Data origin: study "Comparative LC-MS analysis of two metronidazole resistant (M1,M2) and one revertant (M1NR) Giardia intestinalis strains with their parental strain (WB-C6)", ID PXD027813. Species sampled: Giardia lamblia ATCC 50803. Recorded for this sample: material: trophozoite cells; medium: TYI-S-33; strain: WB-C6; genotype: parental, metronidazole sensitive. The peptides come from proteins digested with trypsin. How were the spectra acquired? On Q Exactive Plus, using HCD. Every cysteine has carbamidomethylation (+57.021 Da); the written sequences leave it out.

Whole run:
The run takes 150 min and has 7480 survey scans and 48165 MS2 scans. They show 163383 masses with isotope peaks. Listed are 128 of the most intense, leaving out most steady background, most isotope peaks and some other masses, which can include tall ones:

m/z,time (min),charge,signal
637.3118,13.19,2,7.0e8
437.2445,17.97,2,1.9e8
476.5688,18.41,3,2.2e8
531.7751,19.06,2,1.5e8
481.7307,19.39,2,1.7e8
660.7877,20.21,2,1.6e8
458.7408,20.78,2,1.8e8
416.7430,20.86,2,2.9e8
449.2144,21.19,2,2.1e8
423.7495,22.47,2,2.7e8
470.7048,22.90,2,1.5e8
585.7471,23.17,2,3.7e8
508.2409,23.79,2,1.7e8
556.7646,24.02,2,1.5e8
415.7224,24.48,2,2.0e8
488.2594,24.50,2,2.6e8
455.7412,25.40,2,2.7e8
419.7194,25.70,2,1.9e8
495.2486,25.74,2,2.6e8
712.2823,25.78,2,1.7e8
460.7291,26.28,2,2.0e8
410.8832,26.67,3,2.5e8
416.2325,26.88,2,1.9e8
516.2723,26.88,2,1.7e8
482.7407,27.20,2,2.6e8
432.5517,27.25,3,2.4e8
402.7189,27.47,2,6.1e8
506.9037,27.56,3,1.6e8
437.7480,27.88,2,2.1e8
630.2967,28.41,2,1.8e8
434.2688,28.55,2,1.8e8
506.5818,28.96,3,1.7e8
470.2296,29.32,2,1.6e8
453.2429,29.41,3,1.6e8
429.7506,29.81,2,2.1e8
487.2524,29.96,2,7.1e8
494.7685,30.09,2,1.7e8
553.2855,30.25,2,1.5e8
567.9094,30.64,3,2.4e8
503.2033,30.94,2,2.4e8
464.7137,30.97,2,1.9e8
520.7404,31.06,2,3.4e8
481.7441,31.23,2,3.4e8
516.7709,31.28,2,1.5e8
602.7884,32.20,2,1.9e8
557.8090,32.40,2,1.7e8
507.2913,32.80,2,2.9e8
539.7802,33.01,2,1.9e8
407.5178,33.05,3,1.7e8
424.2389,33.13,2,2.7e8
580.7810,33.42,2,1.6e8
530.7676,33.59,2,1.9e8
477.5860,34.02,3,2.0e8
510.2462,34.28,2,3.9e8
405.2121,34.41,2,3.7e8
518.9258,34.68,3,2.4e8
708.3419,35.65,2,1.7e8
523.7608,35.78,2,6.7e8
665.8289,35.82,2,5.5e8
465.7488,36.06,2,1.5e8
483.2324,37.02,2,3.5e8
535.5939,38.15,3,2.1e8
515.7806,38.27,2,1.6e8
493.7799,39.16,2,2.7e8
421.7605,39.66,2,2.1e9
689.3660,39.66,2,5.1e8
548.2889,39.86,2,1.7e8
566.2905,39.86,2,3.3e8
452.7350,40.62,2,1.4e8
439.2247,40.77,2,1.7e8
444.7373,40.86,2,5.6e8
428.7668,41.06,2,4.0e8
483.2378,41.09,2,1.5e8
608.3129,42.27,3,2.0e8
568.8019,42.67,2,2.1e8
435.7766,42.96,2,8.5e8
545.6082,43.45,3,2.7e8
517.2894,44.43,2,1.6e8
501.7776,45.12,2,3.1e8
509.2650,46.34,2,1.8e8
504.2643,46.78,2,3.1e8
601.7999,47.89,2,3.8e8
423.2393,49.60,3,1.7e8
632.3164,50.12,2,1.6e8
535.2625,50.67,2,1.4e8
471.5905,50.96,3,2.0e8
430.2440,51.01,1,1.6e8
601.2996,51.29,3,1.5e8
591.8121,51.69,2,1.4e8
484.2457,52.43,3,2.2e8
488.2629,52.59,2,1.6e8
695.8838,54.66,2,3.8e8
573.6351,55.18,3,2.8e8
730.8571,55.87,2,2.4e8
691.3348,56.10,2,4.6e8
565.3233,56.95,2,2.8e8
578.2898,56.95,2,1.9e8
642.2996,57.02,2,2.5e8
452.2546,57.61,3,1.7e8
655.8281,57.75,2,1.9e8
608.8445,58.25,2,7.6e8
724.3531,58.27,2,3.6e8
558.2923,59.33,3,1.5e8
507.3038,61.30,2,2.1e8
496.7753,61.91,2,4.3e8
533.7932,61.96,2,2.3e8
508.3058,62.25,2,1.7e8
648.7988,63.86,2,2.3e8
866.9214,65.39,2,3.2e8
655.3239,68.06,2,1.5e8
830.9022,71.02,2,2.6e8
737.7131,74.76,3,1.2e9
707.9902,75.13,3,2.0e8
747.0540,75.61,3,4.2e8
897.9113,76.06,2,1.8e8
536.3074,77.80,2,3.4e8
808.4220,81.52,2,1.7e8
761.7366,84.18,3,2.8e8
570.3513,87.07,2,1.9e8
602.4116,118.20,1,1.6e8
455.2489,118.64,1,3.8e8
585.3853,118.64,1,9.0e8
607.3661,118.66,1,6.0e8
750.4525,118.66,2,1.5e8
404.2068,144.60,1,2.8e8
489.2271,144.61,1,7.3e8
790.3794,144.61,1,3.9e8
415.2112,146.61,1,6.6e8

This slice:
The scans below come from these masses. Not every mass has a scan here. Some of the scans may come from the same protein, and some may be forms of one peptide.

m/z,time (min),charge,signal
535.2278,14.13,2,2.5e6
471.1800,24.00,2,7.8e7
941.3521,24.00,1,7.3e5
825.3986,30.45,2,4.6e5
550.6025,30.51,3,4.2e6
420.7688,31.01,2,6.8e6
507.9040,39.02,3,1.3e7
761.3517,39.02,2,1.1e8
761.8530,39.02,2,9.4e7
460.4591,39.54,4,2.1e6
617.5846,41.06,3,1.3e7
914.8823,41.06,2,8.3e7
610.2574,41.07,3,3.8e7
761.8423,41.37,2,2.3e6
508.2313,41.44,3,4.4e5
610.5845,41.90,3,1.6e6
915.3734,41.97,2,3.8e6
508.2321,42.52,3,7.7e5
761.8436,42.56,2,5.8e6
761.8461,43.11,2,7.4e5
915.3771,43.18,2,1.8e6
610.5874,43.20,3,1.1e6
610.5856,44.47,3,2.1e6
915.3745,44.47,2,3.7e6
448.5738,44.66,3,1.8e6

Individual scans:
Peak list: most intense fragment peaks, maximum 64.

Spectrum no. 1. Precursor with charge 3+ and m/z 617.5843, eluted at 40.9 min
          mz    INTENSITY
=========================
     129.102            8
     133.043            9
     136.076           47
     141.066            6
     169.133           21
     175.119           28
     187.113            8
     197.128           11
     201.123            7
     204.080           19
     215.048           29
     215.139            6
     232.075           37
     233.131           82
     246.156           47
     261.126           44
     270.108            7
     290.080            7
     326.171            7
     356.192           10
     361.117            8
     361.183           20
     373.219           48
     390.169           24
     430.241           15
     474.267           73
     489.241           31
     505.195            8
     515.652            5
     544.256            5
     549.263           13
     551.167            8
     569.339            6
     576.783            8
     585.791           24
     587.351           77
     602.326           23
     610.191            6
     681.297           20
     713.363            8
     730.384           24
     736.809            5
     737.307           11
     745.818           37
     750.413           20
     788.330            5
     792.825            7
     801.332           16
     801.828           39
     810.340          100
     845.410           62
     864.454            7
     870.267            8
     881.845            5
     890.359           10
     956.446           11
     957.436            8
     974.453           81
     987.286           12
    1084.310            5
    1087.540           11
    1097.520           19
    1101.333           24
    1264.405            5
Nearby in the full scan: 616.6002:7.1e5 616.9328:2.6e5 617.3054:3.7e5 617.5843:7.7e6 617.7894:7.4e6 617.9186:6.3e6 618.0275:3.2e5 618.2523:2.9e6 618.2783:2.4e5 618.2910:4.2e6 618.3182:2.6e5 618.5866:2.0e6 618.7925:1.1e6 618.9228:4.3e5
Plausible peptides: unknown

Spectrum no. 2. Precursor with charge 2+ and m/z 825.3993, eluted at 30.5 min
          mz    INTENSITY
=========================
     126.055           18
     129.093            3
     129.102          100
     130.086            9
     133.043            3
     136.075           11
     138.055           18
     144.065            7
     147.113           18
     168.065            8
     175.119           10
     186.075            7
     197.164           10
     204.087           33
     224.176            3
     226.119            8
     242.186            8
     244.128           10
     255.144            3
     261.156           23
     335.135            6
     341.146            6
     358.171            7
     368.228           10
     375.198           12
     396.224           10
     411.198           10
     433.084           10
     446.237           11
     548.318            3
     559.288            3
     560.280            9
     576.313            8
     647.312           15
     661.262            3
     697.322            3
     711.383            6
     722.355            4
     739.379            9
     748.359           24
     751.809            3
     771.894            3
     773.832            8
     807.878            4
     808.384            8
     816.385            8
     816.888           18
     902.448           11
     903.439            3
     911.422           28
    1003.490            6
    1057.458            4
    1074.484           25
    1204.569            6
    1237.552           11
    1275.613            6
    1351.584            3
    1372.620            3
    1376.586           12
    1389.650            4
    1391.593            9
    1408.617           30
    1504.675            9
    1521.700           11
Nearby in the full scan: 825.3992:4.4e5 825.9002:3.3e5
Plausible peptides:
- KIGNYYYTSNANNK (almost certain, 99%)
Assigned peaks: y1-H2O 129.102 | y12 1408.617 | y8 911.422 | y9 1074.484 | y7 748.359 | y2 261.156 | y1 147.113 | precursor-NH3++ 816.888 | y6 647.312 | y3 375.198 | imm(Y) 136.075 | y4 446.237 | b7 902.448 | y13 1521.700 | y10 1237.552 | y2-NH3 244.128 | b4-NH3 396.224 | y13-NH3 1504.675 | y5 560.280 | y12-NH3 1391.593 | b6 739.379 | y1-NH3 130.086 | b2 242.186 | b5 576.313 | y3-NH3 358.171 | a6 711.383 | b10 1204.569 | b8 1003.490 | internal GNY 335.135 | b11 1275.613 | b12 1389.650 | b6-NH3 722.355 | y9-NH3 1057.458 | b5-NH3 559.288 | a5 548.318 | b2-H2O 224.176 | y11 1351.584 | b12-NH3 1372.620

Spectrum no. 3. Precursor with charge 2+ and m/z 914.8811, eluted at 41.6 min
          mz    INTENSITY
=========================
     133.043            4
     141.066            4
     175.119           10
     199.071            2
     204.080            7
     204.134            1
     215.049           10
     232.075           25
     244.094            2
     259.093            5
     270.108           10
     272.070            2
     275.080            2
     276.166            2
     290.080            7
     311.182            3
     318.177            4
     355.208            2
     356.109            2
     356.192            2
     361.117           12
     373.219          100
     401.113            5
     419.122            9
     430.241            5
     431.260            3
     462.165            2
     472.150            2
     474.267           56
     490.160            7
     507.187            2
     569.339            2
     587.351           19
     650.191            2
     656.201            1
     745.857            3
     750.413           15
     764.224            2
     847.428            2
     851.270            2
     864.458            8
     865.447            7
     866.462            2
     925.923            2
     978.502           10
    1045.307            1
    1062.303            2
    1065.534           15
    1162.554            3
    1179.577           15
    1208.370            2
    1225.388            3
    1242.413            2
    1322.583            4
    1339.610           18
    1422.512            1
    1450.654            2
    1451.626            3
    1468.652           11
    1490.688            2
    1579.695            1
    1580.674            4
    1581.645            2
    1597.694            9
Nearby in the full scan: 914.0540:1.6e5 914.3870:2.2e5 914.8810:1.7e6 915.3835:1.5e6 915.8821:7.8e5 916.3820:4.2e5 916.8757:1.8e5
Plausible peptides:
- ACEECNSNNYLTPTR (almost certain, 99%)
Assigned peaks: y3 373.219 | y4 474.267 | b2 232.075 | y5 587.351 | y11 1339.610 | y10 1179.577 | y9 1065.534 | y6 750.413 | b3 361.117 | y12 1468.652 | y1 175.119 | y8 978.502 | internal CEE 419.122 | y13 1597.694 | y7 864.458 | internal CE 290.080 | a2 204.080 | b4 490.160 | internal CEE-H2O 401.113 | internal EE 259.093 | imm(C(cam)) 133.043 | y11-NH3 1322.583 | y13-NH3 1580.674 | y10-NH3 1162.554 | y12-NH3 1451.626 | b10-NH3 1225.388 | b10 1242.413 | y3-NH3 356.192 | y2 276.166 | b5 650.191 | a4 462.165 | internal CN 275.080 | y3-H2O 355.208 | b4-H2O 472.150 | y7-NH3 847.428 | b7 851.270 | y5-H2O 569.339 | internal CE-H2O 272.070 | y13-H2O 1579.695

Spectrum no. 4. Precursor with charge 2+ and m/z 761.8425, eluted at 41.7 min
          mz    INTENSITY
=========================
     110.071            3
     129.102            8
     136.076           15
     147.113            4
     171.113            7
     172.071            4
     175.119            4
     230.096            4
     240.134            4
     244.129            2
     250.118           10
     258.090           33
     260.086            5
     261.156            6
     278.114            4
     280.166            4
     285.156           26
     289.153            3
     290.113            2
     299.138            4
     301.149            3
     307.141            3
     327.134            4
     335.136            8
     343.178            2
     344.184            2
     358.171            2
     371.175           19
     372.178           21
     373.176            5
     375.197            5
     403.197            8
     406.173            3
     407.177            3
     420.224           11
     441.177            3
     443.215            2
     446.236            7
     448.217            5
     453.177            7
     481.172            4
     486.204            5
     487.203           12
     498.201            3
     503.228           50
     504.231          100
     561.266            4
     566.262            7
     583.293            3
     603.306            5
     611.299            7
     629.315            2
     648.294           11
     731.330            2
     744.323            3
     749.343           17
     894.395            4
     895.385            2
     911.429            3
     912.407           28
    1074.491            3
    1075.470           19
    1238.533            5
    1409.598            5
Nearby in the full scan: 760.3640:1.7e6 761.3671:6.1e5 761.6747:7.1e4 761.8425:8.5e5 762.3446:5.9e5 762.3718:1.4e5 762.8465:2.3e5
Relative to scan 2, this peptide measures about 127.11 Da lighter. Recurring here: that scan's y1, y2, y3 and y4.
Plausible peptides:
- IGNYYYTSN[Deamidated]ANNK (almost certain, 99%)
Assigned peaks: y8 912.407 | b3 285.156 | y9 1075.470 | y7 749.343 | imm(Y) 136.076 | y6 648.294 | a4 420.224 | y1-H2O 129.102 | internal GNY 335.136 | b2 171.113 | y4 446.236 | y2 261.156 | y10 1238.533 | y12 1409.598 | b4 448.217 | y3 375.197 | y1 147.113 | y8-H2O 894.395 | y5 561.266 | internal GNYY 498.201 | internal NYY 441.177 | y8-NH3 895.385 | y2-NH3 244.129 | y7-H2O 731.330 | y3-NH3 358.171

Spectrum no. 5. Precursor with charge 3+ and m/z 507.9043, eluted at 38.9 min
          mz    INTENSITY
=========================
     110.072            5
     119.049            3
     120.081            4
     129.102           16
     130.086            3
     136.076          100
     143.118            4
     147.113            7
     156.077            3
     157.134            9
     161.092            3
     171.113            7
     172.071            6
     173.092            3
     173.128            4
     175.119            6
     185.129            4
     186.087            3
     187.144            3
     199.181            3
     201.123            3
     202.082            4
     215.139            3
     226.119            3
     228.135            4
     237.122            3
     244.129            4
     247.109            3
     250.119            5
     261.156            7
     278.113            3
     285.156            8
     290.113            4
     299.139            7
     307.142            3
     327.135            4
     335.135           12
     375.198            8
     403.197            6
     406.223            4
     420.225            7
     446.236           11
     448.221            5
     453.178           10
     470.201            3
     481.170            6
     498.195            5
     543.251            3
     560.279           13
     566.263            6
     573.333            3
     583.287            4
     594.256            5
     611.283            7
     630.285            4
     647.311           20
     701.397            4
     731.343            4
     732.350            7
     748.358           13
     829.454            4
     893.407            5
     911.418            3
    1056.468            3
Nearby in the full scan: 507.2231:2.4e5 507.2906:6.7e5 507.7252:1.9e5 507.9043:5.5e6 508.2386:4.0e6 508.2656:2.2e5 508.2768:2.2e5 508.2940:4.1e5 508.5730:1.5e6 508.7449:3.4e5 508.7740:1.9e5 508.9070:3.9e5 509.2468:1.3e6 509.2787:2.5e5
Compared with scan 4, the neutral mass is about 0.98 Da lighter. Recurring here: scan 4's b2, b3, b4, y1, y2, y3 and y4. Moved by the same mass: scan 4's y5 to 560.279, y6 to 647.311, y7 to 748.358, y8 to 911.418.
Plausible peptides:
- IGNYYYTSNANNK (almost certain, 99%)
Assigned peaks: imm(Y) 136.076 | y6 647.311 | y1-H2O 129.102 | y7 748.358 | y5 560.279 | internal GNY 335.135 | y4 446.236 | b3 285.156 | y3 375.198 | y2 261.156 | b2 171.113 | b5 611.283 | a4 420.225 | y1 147.113 | internal YY-CO 299.139 | internal GN 172.071 | y8-H2O 893.407 | b4 448.221 | b5-NH3 594.256 | internal GNYY 498.195 | internal NY-CO 250.119 | a5 583.287 | a2 143.118 | internal SN 202.082 | y6-NH3 630.285 | internal YY 327.135 | y2-NH3 244.129 | internal NA 186.087 | y1-NH3 130.086 | y9-H2O 1056.468 | y5-NH3 543.251 | internal NY 278.113 | y8 911.418

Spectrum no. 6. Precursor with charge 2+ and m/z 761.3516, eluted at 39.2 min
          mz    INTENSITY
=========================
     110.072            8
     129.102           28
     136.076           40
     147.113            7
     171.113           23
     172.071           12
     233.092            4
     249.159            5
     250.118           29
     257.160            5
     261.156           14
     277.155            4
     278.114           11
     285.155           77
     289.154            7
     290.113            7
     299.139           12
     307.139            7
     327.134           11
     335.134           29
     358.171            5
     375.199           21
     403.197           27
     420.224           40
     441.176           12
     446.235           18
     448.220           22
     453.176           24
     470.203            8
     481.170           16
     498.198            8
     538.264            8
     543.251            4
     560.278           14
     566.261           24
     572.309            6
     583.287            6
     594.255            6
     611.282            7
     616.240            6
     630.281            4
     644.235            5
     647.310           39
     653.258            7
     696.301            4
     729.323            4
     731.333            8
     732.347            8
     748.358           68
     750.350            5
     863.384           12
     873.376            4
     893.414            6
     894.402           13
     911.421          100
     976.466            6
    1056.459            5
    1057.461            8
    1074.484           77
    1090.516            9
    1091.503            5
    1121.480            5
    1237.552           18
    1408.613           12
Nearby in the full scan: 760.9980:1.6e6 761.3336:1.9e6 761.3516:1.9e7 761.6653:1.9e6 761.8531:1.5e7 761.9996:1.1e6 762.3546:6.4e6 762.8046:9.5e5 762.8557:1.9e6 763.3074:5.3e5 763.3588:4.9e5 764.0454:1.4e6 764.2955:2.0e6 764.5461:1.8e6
The same neutral mass as scan 5, in a different charge state and at about the same time. Recurring here: scan 5's y1, y2, y3, y4, y5, y6, y7 and y8.
Plausible peptides:
- IGNYYYTSNANNK (almost certain, 99%)
Assigned peaks: y8 911.421 | b3 285.155 | y9 1074.484 | y7 748.358 | a4 420.224 | imm(Y) 136.076 | y6 647.310 | internal GNY 335.134 | internal NY-CO 250.118 | y1-H2O 129.102 | b2 171.113 | b4 448.220 | y3 375.199 | y4 446.235 | y10 1237.552 | y2 261.156 | y5 560.278 | y8-NH3 894.402 | y12 1408.613 | internal YY-CO 299.139 | internal NYY 441.176 | internal GN 172.071 | internal NY 278.114 | internal YY 327.134 | y7-NH3 731.333 | internal GNYY 498.198 | y9-NH3 1057.461 | b5 611.282 | y1 147.113 | b5-NH3 594.255 | y8-H2O 893.414 | a5 583.287 | a3 257.160 | y3-NH3 358.171 | y12-NH3++ 696.301 | y5-NH3 543.251 | y6-NH3 630.281

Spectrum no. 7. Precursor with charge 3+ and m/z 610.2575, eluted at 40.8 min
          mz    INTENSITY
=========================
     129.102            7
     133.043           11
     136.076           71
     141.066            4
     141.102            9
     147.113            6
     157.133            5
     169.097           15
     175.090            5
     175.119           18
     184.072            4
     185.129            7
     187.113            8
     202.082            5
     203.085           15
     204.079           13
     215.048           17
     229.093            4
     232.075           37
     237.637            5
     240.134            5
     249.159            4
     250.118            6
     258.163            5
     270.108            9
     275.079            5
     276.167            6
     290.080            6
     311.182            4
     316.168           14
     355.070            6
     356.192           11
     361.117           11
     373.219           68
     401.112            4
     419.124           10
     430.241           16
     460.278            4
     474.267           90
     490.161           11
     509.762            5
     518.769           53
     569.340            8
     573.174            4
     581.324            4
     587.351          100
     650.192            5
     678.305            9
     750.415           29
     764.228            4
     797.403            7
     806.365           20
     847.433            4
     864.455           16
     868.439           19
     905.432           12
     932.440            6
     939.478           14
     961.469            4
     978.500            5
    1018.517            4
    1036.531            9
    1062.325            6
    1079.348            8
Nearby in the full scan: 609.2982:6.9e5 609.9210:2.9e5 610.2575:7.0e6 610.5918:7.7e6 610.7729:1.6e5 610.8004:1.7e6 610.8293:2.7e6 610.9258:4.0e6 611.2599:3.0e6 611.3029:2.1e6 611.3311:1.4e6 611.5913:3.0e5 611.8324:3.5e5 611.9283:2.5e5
The same neutral mass as scan 3, in a different charge state. The peaks in common include that scan's y1, y2, y3, y4, y5, y6, y7 and y8.
Plausible peptides:
- ACEECNSNNYLTPTR (almost certain, 99%)
Assigned peaks: y5 587.351 | y4 474.267 | imm(Y) 136.076 | y3 373.219 | b2 232.075 | y6 750.415 | y1 175.119 | y7 864.455 | a2 204.079 | y3-NH3 356.192 | imm(C(cam)) 133.043 | b3 361.117 | b4 490.161 | internal CEE 419.124 | y3++ 187.113 | y5-H2O 569.340 | b9 1079.348 | b9-NH3 1062.325 | internal CE 290.080 | y2 276.167 | b5 650.192 | y8 978.500 | y4++ 237.637 | internal NS 202.082 | internal CN 275.079 | b6 764.228 | internal NS-H2O 184.072 | internal NN 229.093 | y7-NH3 847.433 | y8-NH3 961.469 | internal CEE-H2O 401.112

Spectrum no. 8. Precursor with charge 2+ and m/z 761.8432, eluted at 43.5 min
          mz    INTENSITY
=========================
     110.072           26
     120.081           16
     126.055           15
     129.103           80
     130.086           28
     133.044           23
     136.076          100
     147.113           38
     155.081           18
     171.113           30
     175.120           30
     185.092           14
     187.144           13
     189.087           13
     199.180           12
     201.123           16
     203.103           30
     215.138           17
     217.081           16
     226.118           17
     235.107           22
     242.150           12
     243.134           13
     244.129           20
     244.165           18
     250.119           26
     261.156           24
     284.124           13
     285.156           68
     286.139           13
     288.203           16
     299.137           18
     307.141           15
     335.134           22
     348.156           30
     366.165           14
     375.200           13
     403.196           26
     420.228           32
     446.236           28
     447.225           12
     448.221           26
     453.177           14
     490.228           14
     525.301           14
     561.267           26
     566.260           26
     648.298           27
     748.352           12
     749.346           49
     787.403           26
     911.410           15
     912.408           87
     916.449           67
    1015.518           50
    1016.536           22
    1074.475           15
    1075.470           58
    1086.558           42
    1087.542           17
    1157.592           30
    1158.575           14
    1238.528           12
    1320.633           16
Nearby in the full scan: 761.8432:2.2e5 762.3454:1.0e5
Same precursor as scan 4, but 2 min later. Shared peaks include that scan's y3, y4, y5, y6, y7, y8, y9 and y10.
Plausible peptides:
- IGNYYYTSN[Deamidated]ANNK (more likely than not, 80%)
- IGNYYYTSNAN[Deamidated]NK (less likely, 10%)
Assigned peaks under the best match: imm(Y) 136.076 | y8 912.408 | y1-H2O 129.103 | b3 285.156 | y9 1075.470 | y7 749.346 | y1 147.113 | a4 420.228 | b2 171.113 | y4 446.236 | y1-NH3 130.086 | y6 648.298 | y5 561.267 | b4 448.221 | y2 261.156 | internal GNY 335.134 | y2-NH3 244.129 | y7-H2O++ 366.165 | y3 375.200 | y10 1238.528

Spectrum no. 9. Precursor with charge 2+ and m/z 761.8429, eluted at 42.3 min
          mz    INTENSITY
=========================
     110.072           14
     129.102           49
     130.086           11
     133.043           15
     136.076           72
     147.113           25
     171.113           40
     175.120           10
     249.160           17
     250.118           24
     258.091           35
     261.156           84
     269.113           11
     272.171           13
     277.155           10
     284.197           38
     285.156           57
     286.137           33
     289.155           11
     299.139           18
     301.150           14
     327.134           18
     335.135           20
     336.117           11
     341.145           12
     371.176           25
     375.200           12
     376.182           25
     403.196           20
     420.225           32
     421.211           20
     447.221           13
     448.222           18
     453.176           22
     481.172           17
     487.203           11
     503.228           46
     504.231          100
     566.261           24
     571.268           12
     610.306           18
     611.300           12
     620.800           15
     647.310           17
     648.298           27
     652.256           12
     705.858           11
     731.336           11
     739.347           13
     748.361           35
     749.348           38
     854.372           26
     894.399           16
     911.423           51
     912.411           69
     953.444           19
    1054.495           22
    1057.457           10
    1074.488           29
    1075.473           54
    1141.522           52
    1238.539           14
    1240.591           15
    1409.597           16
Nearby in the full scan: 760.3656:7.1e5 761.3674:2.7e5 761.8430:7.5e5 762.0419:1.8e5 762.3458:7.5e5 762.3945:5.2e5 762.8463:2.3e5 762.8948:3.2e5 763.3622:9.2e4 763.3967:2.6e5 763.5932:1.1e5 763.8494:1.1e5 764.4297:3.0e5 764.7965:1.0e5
The same precursor as scan 4. A modification may sit on another residue here, which would move the fragments between the two sites. Shared peaks include scan 4's y1, y2, y6, y7, y8, y9, y10 and y12.
Plausible peptides:
- IGNYYYTSNAN[Deamidated]NK (highly likely, 95%)
Assigned peaks: y2 261.156 | imm(Y) 136.076 | y8 912.411 | b3 285.156 | y9 1075.473 | y1-H2O 129.102 | b2 171.113 | y7 749.348 | a4 420.225 | y6 648.298 | y1 147.113 | y3 376.182 | internal GNY 335.135 | b4 448.222 | y12 1409.597 | y8-H2O 894.399 | y10 1238.539 | y4 447.221 | y1-NH3 130.086 | y7-H2O 731.336 | y9-H2O 1057.457

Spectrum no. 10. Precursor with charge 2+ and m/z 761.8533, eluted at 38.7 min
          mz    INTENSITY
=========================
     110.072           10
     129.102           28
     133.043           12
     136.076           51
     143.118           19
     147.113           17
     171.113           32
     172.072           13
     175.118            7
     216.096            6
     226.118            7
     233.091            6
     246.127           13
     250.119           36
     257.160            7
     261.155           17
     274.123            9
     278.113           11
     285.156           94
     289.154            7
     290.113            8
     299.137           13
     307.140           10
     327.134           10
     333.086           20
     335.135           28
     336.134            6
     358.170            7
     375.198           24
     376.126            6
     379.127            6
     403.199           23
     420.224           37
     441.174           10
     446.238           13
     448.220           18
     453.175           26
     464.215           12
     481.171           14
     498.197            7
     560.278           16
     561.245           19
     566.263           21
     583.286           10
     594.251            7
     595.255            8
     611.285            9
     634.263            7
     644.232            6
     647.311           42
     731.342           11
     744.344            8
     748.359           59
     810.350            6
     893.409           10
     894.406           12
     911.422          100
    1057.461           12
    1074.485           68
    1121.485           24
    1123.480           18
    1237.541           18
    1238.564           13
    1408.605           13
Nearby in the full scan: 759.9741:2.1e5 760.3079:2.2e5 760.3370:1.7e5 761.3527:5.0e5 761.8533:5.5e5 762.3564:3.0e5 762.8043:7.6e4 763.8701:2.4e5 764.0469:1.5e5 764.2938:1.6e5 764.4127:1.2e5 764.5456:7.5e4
Plausible peptides:
- IGNYYYTSNANNK via the M+1 peak (almost certain, 99%)
Assigned peaks: y8 911.422 | b3 285.156 | y9 1074.485 | y7 748.359 | imm(Y) 136.076 | y6 647.311 | a4 420.224 | internal NY-CO 250.119 | b2 171.113 | internal GNY 335.135 | y1-H2O 129.102 | y3 375.198 | a2 143.118 | y10 1237.541 | b4 448.220 | y1 147.113 | y2 261.155 | y5 560.278 | internal YY-CO 299.137 | internal GN 172.072 | y12 1408.605 | y4 446.238 | y9-NH3 1057.461 | y8-H2O 13C 894.406 | internal NY 278.113 | y8-H2O 893.409 | internal YY 327.134 | a5 583.286 | internal NYY 441.174 | b5 611.285 | b5-NH3 13C 595.255 | internal GNYY 498.197 | a3 257.160 | b5-NH3 594.251 | y3-NH3 358.170

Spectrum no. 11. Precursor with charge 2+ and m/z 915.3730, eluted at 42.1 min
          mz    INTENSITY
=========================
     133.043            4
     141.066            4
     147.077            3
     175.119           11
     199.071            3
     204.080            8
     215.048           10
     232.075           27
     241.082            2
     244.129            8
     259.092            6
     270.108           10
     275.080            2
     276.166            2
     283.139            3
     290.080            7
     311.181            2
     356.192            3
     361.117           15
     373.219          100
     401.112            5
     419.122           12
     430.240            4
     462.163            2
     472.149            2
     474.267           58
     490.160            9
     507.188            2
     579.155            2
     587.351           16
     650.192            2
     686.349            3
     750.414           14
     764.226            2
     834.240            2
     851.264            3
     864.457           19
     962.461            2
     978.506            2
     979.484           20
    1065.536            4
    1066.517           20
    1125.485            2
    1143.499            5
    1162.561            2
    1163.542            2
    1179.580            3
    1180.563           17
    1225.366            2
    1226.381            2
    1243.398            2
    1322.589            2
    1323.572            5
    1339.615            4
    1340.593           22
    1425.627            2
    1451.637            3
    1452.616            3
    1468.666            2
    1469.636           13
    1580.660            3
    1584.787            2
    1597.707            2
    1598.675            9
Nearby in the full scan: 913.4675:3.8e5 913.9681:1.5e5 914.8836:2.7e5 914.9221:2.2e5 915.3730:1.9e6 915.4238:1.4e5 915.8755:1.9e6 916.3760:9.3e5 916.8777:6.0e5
Compared with scan 7, the neutral mass is about 0.98 Da heavier. The peaks in common include scan 7's b6, y1, y2, y3, y4, y5, y6 and y7. Shifted by that mass: scan 7's y8 to 979.484.
Plausible peptides:
- ACEECNSN[Deamidated]NYLTPTR (almost certain, 98%)
Assigned peaks: y3 373.219 | y4 474.267 | b2 232.075 | y11 1340.593 | y9 1066.517 | y8 979.484 | y7 864.457 | y10 1180.563 | y5 587.351 | b3 361.117 | y6 750.414 | y12 1469.636 | internal CEE 419.122 | y1 175.119 | y13 1598.675 | b4 490.160 | a2 204.080 | internal CE 290.080 | internal EE 259.092 | y11-NH3 1323.572 | internal CEE-H2O 401.112 | imm(C(cam)) 133.043 | y13-H2O 1580.660 | y12-NH3 1452.616 | b7 851.264 | y3-NH3 356.192 | internal CN 275.080 | y10-NH3 1163.542 | b5 650.192 | b6 764.226 | a4 462.163 | y8-NH3 962.461 | y11-H2O 1322.589 | b10 1243.398 | internal EE-H2O 241.082 | y2 276.166 | b10-NH3 1226.381 | b4-H2O 472.149 | internal CEEC 579.155 | b7-NH3 834.240

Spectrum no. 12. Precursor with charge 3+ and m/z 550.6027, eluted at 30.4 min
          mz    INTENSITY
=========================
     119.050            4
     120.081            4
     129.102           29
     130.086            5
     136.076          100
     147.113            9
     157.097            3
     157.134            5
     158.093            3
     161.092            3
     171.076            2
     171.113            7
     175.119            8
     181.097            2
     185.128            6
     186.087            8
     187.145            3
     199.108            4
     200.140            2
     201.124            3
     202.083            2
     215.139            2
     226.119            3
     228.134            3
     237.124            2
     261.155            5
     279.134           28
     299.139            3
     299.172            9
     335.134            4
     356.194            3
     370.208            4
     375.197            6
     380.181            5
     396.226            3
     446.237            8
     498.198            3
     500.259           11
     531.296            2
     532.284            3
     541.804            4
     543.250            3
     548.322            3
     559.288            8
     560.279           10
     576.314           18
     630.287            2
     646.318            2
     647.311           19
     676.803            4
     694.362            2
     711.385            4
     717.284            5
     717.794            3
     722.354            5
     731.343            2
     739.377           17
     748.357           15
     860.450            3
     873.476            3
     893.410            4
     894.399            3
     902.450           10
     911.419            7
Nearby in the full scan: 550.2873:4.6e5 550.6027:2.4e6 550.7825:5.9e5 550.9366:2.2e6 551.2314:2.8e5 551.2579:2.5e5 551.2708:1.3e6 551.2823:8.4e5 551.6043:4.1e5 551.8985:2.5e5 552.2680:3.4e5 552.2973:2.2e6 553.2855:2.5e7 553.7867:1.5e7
Same neutral mass as scan 2, at another charge and at about the same time. Recurring here: scan 2's y1, y2, y3, y4, y5, y6, y7 and y8.
Plausible peptides:
- KIGNYYYTSNANNK (almost certain, 99%)
Assigned peaks: imm(Y) 136.076 | y1-H2O 129.102 | y6 647.311 | b5 576.314 | b6 739.377 | y7 748.357 | y5 560.279 | b7 902.450 | y1 147.113 | y4 446.237 | b5-NH3 559.288 | internal NA 186.087 | internal IG 171.113 | y8 911.419 | y3 375.197 | y2 261.155 | y1-NH3 130.086 | b6-NH3 722.354 | internal GNY 335.134 | a6 711.385 | y8-H2O 893.410 | internal GNYY 498.198 | b4-NH3 396.226 | y5-NH3 543.250 | a5 548.322 | internal NA-CO 158.093 | y8-NH3 894.399 | internal SN 202.083 | y6-NH3 630.287

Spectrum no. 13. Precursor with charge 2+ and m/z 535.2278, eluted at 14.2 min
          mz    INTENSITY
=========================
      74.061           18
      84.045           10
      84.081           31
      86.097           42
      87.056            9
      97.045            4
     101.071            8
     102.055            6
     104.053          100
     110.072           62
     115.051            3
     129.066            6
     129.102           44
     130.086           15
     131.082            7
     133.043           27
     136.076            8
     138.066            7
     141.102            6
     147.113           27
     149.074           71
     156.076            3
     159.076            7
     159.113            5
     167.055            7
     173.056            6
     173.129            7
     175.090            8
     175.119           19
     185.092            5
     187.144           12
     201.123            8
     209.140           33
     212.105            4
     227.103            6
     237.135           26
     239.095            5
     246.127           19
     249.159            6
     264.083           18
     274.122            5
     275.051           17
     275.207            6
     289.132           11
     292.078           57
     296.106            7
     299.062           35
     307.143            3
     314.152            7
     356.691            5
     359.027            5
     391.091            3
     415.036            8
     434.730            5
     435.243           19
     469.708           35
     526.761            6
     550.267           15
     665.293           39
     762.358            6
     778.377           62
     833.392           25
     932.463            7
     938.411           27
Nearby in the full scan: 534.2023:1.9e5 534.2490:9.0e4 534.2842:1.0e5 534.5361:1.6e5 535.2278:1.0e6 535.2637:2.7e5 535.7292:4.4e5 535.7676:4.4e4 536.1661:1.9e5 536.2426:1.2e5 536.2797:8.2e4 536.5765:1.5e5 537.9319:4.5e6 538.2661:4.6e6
Plausible peptides:
- MCIDDCKK (almost certain, 99%)
Assigned peaks: imm(M) 104.053 | y6 778.377 | b2 292.078 | y1-H2O 129.102 | imm(L/I) 86.097 | y5 665.293 | y7++ 469.708 | imm(K-NH3) 84.081 | imm(C(cam)) 133.043 | y1 147.113 | y7 938.411 | internal CI-CO 246.127 | y3 435.243 | a2 264.083 | y1-NH3 130.086 | y4 550.267 | internal CK 289.132 | y2 275.207 | internal CI 274.122 | internal DDC 391.091

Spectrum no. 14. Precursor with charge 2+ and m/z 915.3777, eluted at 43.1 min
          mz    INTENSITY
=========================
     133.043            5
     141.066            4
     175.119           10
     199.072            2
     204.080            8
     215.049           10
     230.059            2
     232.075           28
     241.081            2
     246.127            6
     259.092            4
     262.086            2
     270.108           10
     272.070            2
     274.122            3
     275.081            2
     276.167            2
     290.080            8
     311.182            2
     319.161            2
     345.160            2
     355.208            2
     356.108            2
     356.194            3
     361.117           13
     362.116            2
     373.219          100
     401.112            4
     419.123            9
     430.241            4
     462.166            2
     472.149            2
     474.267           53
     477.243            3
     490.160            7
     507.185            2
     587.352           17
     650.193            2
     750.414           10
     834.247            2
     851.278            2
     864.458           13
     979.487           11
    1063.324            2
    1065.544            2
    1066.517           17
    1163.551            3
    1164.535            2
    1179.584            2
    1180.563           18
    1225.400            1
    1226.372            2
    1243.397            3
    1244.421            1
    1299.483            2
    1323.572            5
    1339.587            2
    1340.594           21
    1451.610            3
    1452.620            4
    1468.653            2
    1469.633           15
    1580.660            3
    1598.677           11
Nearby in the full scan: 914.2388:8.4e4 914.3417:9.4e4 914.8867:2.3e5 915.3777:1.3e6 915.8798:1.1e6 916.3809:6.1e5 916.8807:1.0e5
Same precursor as scan 11. Recurring here: scan 11's y6, y7, y8, y9, y10, y11, y12 and y13.
Plausible peptides:
- ACEECNSN[Deamidated]NYLTPTR (almost certain, 99%)
Assigned peaks: y3 373.219 | y4 474.267 | b2 232.075 | y11 1340.594 | y10 1180.563 | y5 587.352 | y9 1066.517 | y12 1469.633 | y7 864.458 | b3 361.117 | y13 1598.677 | y8 979.487 | y6 750.414 | y1 175.119 | internal CEE 419.123 | internal CE 290.080 | a2 204.080 | b4 490.160 | imm(C(cam)) 133.043 | y11-NH3 1323.572 | internal EE 259.092 | y12-NH3 1452.620 | internal CEE-H2O 401.112 | y3-NH3 356.194 | b10 1243.397 | y12-H2O 1451.610 | y13-H2O 1580.660 | y3-H2O 355.208 | b10-NH3 1226.372 | internal CNS 362.116 | y2 276.167 | internal CN 275.081 | internal EE-H2O 241.081 | b4-H2O 472.149 | a4 462.166 | internal CE-CO 262.086 | b7-NH3 834.247 | internal CE-H2O 272.070 | b5 650.193 | b10-H2O 1225.400

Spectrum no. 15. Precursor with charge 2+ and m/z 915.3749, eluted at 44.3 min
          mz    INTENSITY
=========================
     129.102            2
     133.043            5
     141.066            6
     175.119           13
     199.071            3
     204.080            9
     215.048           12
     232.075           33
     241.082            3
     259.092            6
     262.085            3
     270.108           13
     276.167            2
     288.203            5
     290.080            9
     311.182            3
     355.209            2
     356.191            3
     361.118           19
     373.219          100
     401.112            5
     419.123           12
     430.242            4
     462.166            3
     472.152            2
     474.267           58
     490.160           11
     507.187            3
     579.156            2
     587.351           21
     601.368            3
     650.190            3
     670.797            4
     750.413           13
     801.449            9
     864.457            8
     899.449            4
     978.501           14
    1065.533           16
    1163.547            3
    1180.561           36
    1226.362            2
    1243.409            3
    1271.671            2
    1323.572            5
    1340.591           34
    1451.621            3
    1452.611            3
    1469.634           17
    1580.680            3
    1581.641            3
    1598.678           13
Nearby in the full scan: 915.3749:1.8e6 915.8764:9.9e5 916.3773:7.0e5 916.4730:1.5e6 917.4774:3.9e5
Same precursor as scan 11, but 2 min later. A modification may sit on another residue here, which would move the fragments between the two sites. Shared peaks include that scan's y4, y5, y6, y7, y10, y11, y12 and y13.
Plausible peptides:
- ACEECN[Deamidated]SNNYLTPTR (almost certain, 99%)
Assigned peaks: y3 373.219 | y4 474.267 | y10 1180.561 | y11 1340.591 | b2 232.075 | y5 587.351 | b3 361.118 | y12 1469.634 | y9 1065.533 | y8 978.501 | y13 1598.678 | y1 175.119 | y6 750.413 | internal CEE 419.123 | b4 490.160 | a2 204.080 | internal CE 290.080 | y7 864.457 | internal EE 259.092 | internal CEE-H2O 401.112 | imm(C(cam)) 133.043 | y11-NH3 1323.572 | y11++ 670.797 | y13-NH3 1581.641 | b5 650.190 | y3-NH3 356.191 | y12-NH3 1452.611 | y12-H2O 1451.621 | internal CE-CO 262.085 | internal EE-H2O 241.082 | b10 1243.409 | a4 462.166 | y2 276.167 | b4-H2O 472.152 | b10-NH3 1226.362 | internal CEEC 579.156 | y3-H2O 355.209

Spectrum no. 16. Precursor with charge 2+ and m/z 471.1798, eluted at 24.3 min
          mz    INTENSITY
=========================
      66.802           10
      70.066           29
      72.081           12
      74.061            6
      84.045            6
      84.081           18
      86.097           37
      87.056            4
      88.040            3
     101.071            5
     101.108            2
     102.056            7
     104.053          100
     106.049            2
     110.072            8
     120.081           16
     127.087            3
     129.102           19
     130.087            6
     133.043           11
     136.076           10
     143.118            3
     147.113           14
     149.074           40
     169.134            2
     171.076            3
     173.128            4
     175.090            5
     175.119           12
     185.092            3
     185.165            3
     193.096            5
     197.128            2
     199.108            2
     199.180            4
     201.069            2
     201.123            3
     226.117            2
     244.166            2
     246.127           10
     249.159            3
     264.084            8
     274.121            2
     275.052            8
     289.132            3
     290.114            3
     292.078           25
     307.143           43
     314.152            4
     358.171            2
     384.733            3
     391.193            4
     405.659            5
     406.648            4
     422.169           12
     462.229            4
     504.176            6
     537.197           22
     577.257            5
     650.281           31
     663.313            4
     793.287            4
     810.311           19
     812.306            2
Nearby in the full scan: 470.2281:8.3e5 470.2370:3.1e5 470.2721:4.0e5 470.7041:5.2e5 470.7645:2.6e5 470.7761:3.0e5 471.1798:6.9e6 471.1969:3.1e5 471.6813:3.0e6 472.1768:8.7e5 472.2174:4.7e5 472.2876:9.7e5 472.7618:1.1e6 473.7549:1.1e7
Against scan 13, the neutral mass is about 128.10 Da lighter. Shared peaks include that scan's b2 and y1. Shifted by that mass: scan 13's y3 to 307.143 (y2 here), y4 to 422.169 (y3 here), y5 to 537.197 (y4 here), y6 to 650.281 (y5 here), y7 to 810.311 (y6 here).
Plausible peptides:
- MCIDDCK (almost certain, 99%)
Assigned peaks: imm(M) 104.053 | y2 307.143 | imm(L/I) 86.097 | y5 650.281 | b2 292.078 | y4 537.197 | y6 810.311 | y1-H2O 129.102 | imm(K-NH3) 84.081 | y1 147.113 | y3 422.169 | imm(C(cam)) 133.043 | internal CI-CO 246.127 | a2 264.084 | y1-NH3 130.087 | internal CIDD 504.176 | y6++ 405.659 | y6-NH3 793.287 | y2-H2O 289.132 | imm(D) 88.040 | y2-NH3 290.114 | internal CI 274.121 | imm(K) 101.108

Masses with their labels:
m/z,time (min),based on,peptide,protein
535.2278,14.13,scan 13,MCIDDCKK,VSP with INR (A0A644F893)
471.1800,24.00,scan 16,MCIDDCK,VSP with INR (A0A644F893)
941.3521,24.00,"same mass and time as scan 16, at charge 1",MCIDDCK,VSP with INR (A0A644F893)
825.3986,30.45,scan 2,KIGNYYYTSNANNK,VSP with INR (A0A644F893)
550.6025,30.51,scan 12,KIGNYYYTSNANNK,VSP with INR (A0A644F893)
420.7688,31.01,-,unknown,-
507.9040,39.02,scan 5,IGNYYYTSNANNK,VSP with INR (A0A644F893)
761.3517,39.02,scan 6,IGNYYYTSNANNK,VSP with INR (A0A644F893)
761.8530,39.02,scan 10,IGNYYYTSNANNK via the M+1 peak,VSP with INR (A0A644F893)
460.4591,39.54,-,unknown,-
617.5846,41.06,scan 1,unknown,-
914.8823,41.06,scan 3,ACEECNSNNYLTPTR,VSP with INR (A0A644F893)
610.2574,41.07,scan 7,ACEECNSNNYLTPTR,VSP with INR (A0A644F893)
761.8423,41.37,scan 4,IGNYYYTSN[Deamidated]ANNK,VSP with INR (A0A644F893)
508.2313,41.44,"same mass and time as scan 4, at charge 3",IGNYYYTSN[Deamidated]ANNK,VSP with INR (A0A644F893)
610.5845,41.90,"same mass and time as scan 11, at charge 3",ACEECNSN[Deamidated]NYLTPTR,VSP with INR (A0A644F893)
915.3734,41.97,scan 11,ACEECNSN[Deamidated]NYLTPTR,VSP with INR (A0A644F893)
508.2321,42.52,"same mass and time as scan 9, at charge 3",IGNYYYTSNAN[Deamidated]NK,VSP with INR (A0A644F893)
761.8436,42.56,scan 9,IGNYYYTSNAN[Deamidated]NK,VSP with INR (A0A644F893)
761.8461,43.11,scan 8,IGNYYYTSN[Deamidated]ANNK (site uncertain),VSP with INR (A0A644F893)
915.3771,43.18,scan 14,ACEECNSN[Deamidated]NYLTPTR,VSP with INR (A0A644F893)
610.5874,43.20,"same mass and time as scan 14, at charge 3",ACEECNSN[Deamidated]NYLTPTR,VSP with INR (A0A644F893)
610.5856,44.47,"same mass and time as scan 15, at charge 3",ACEECN[Deamidated]SNNYLTPTR,VSP with INR (A0A644F893)
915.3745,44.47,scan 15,ACEECN[Deamidated]SNNYLTPTR,VSP with INR (A0A644F893)
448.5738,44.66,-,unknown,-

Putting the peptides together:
- Scans 2, 3, 4, 5, 6, 7, 8, 9, 10, 11, 12, 13, 14, 15 and 16: 5 peptides of VSP with INR (GL50803_0014586, A0A644F893). These scans cover residues 359-394 of its 719 residues.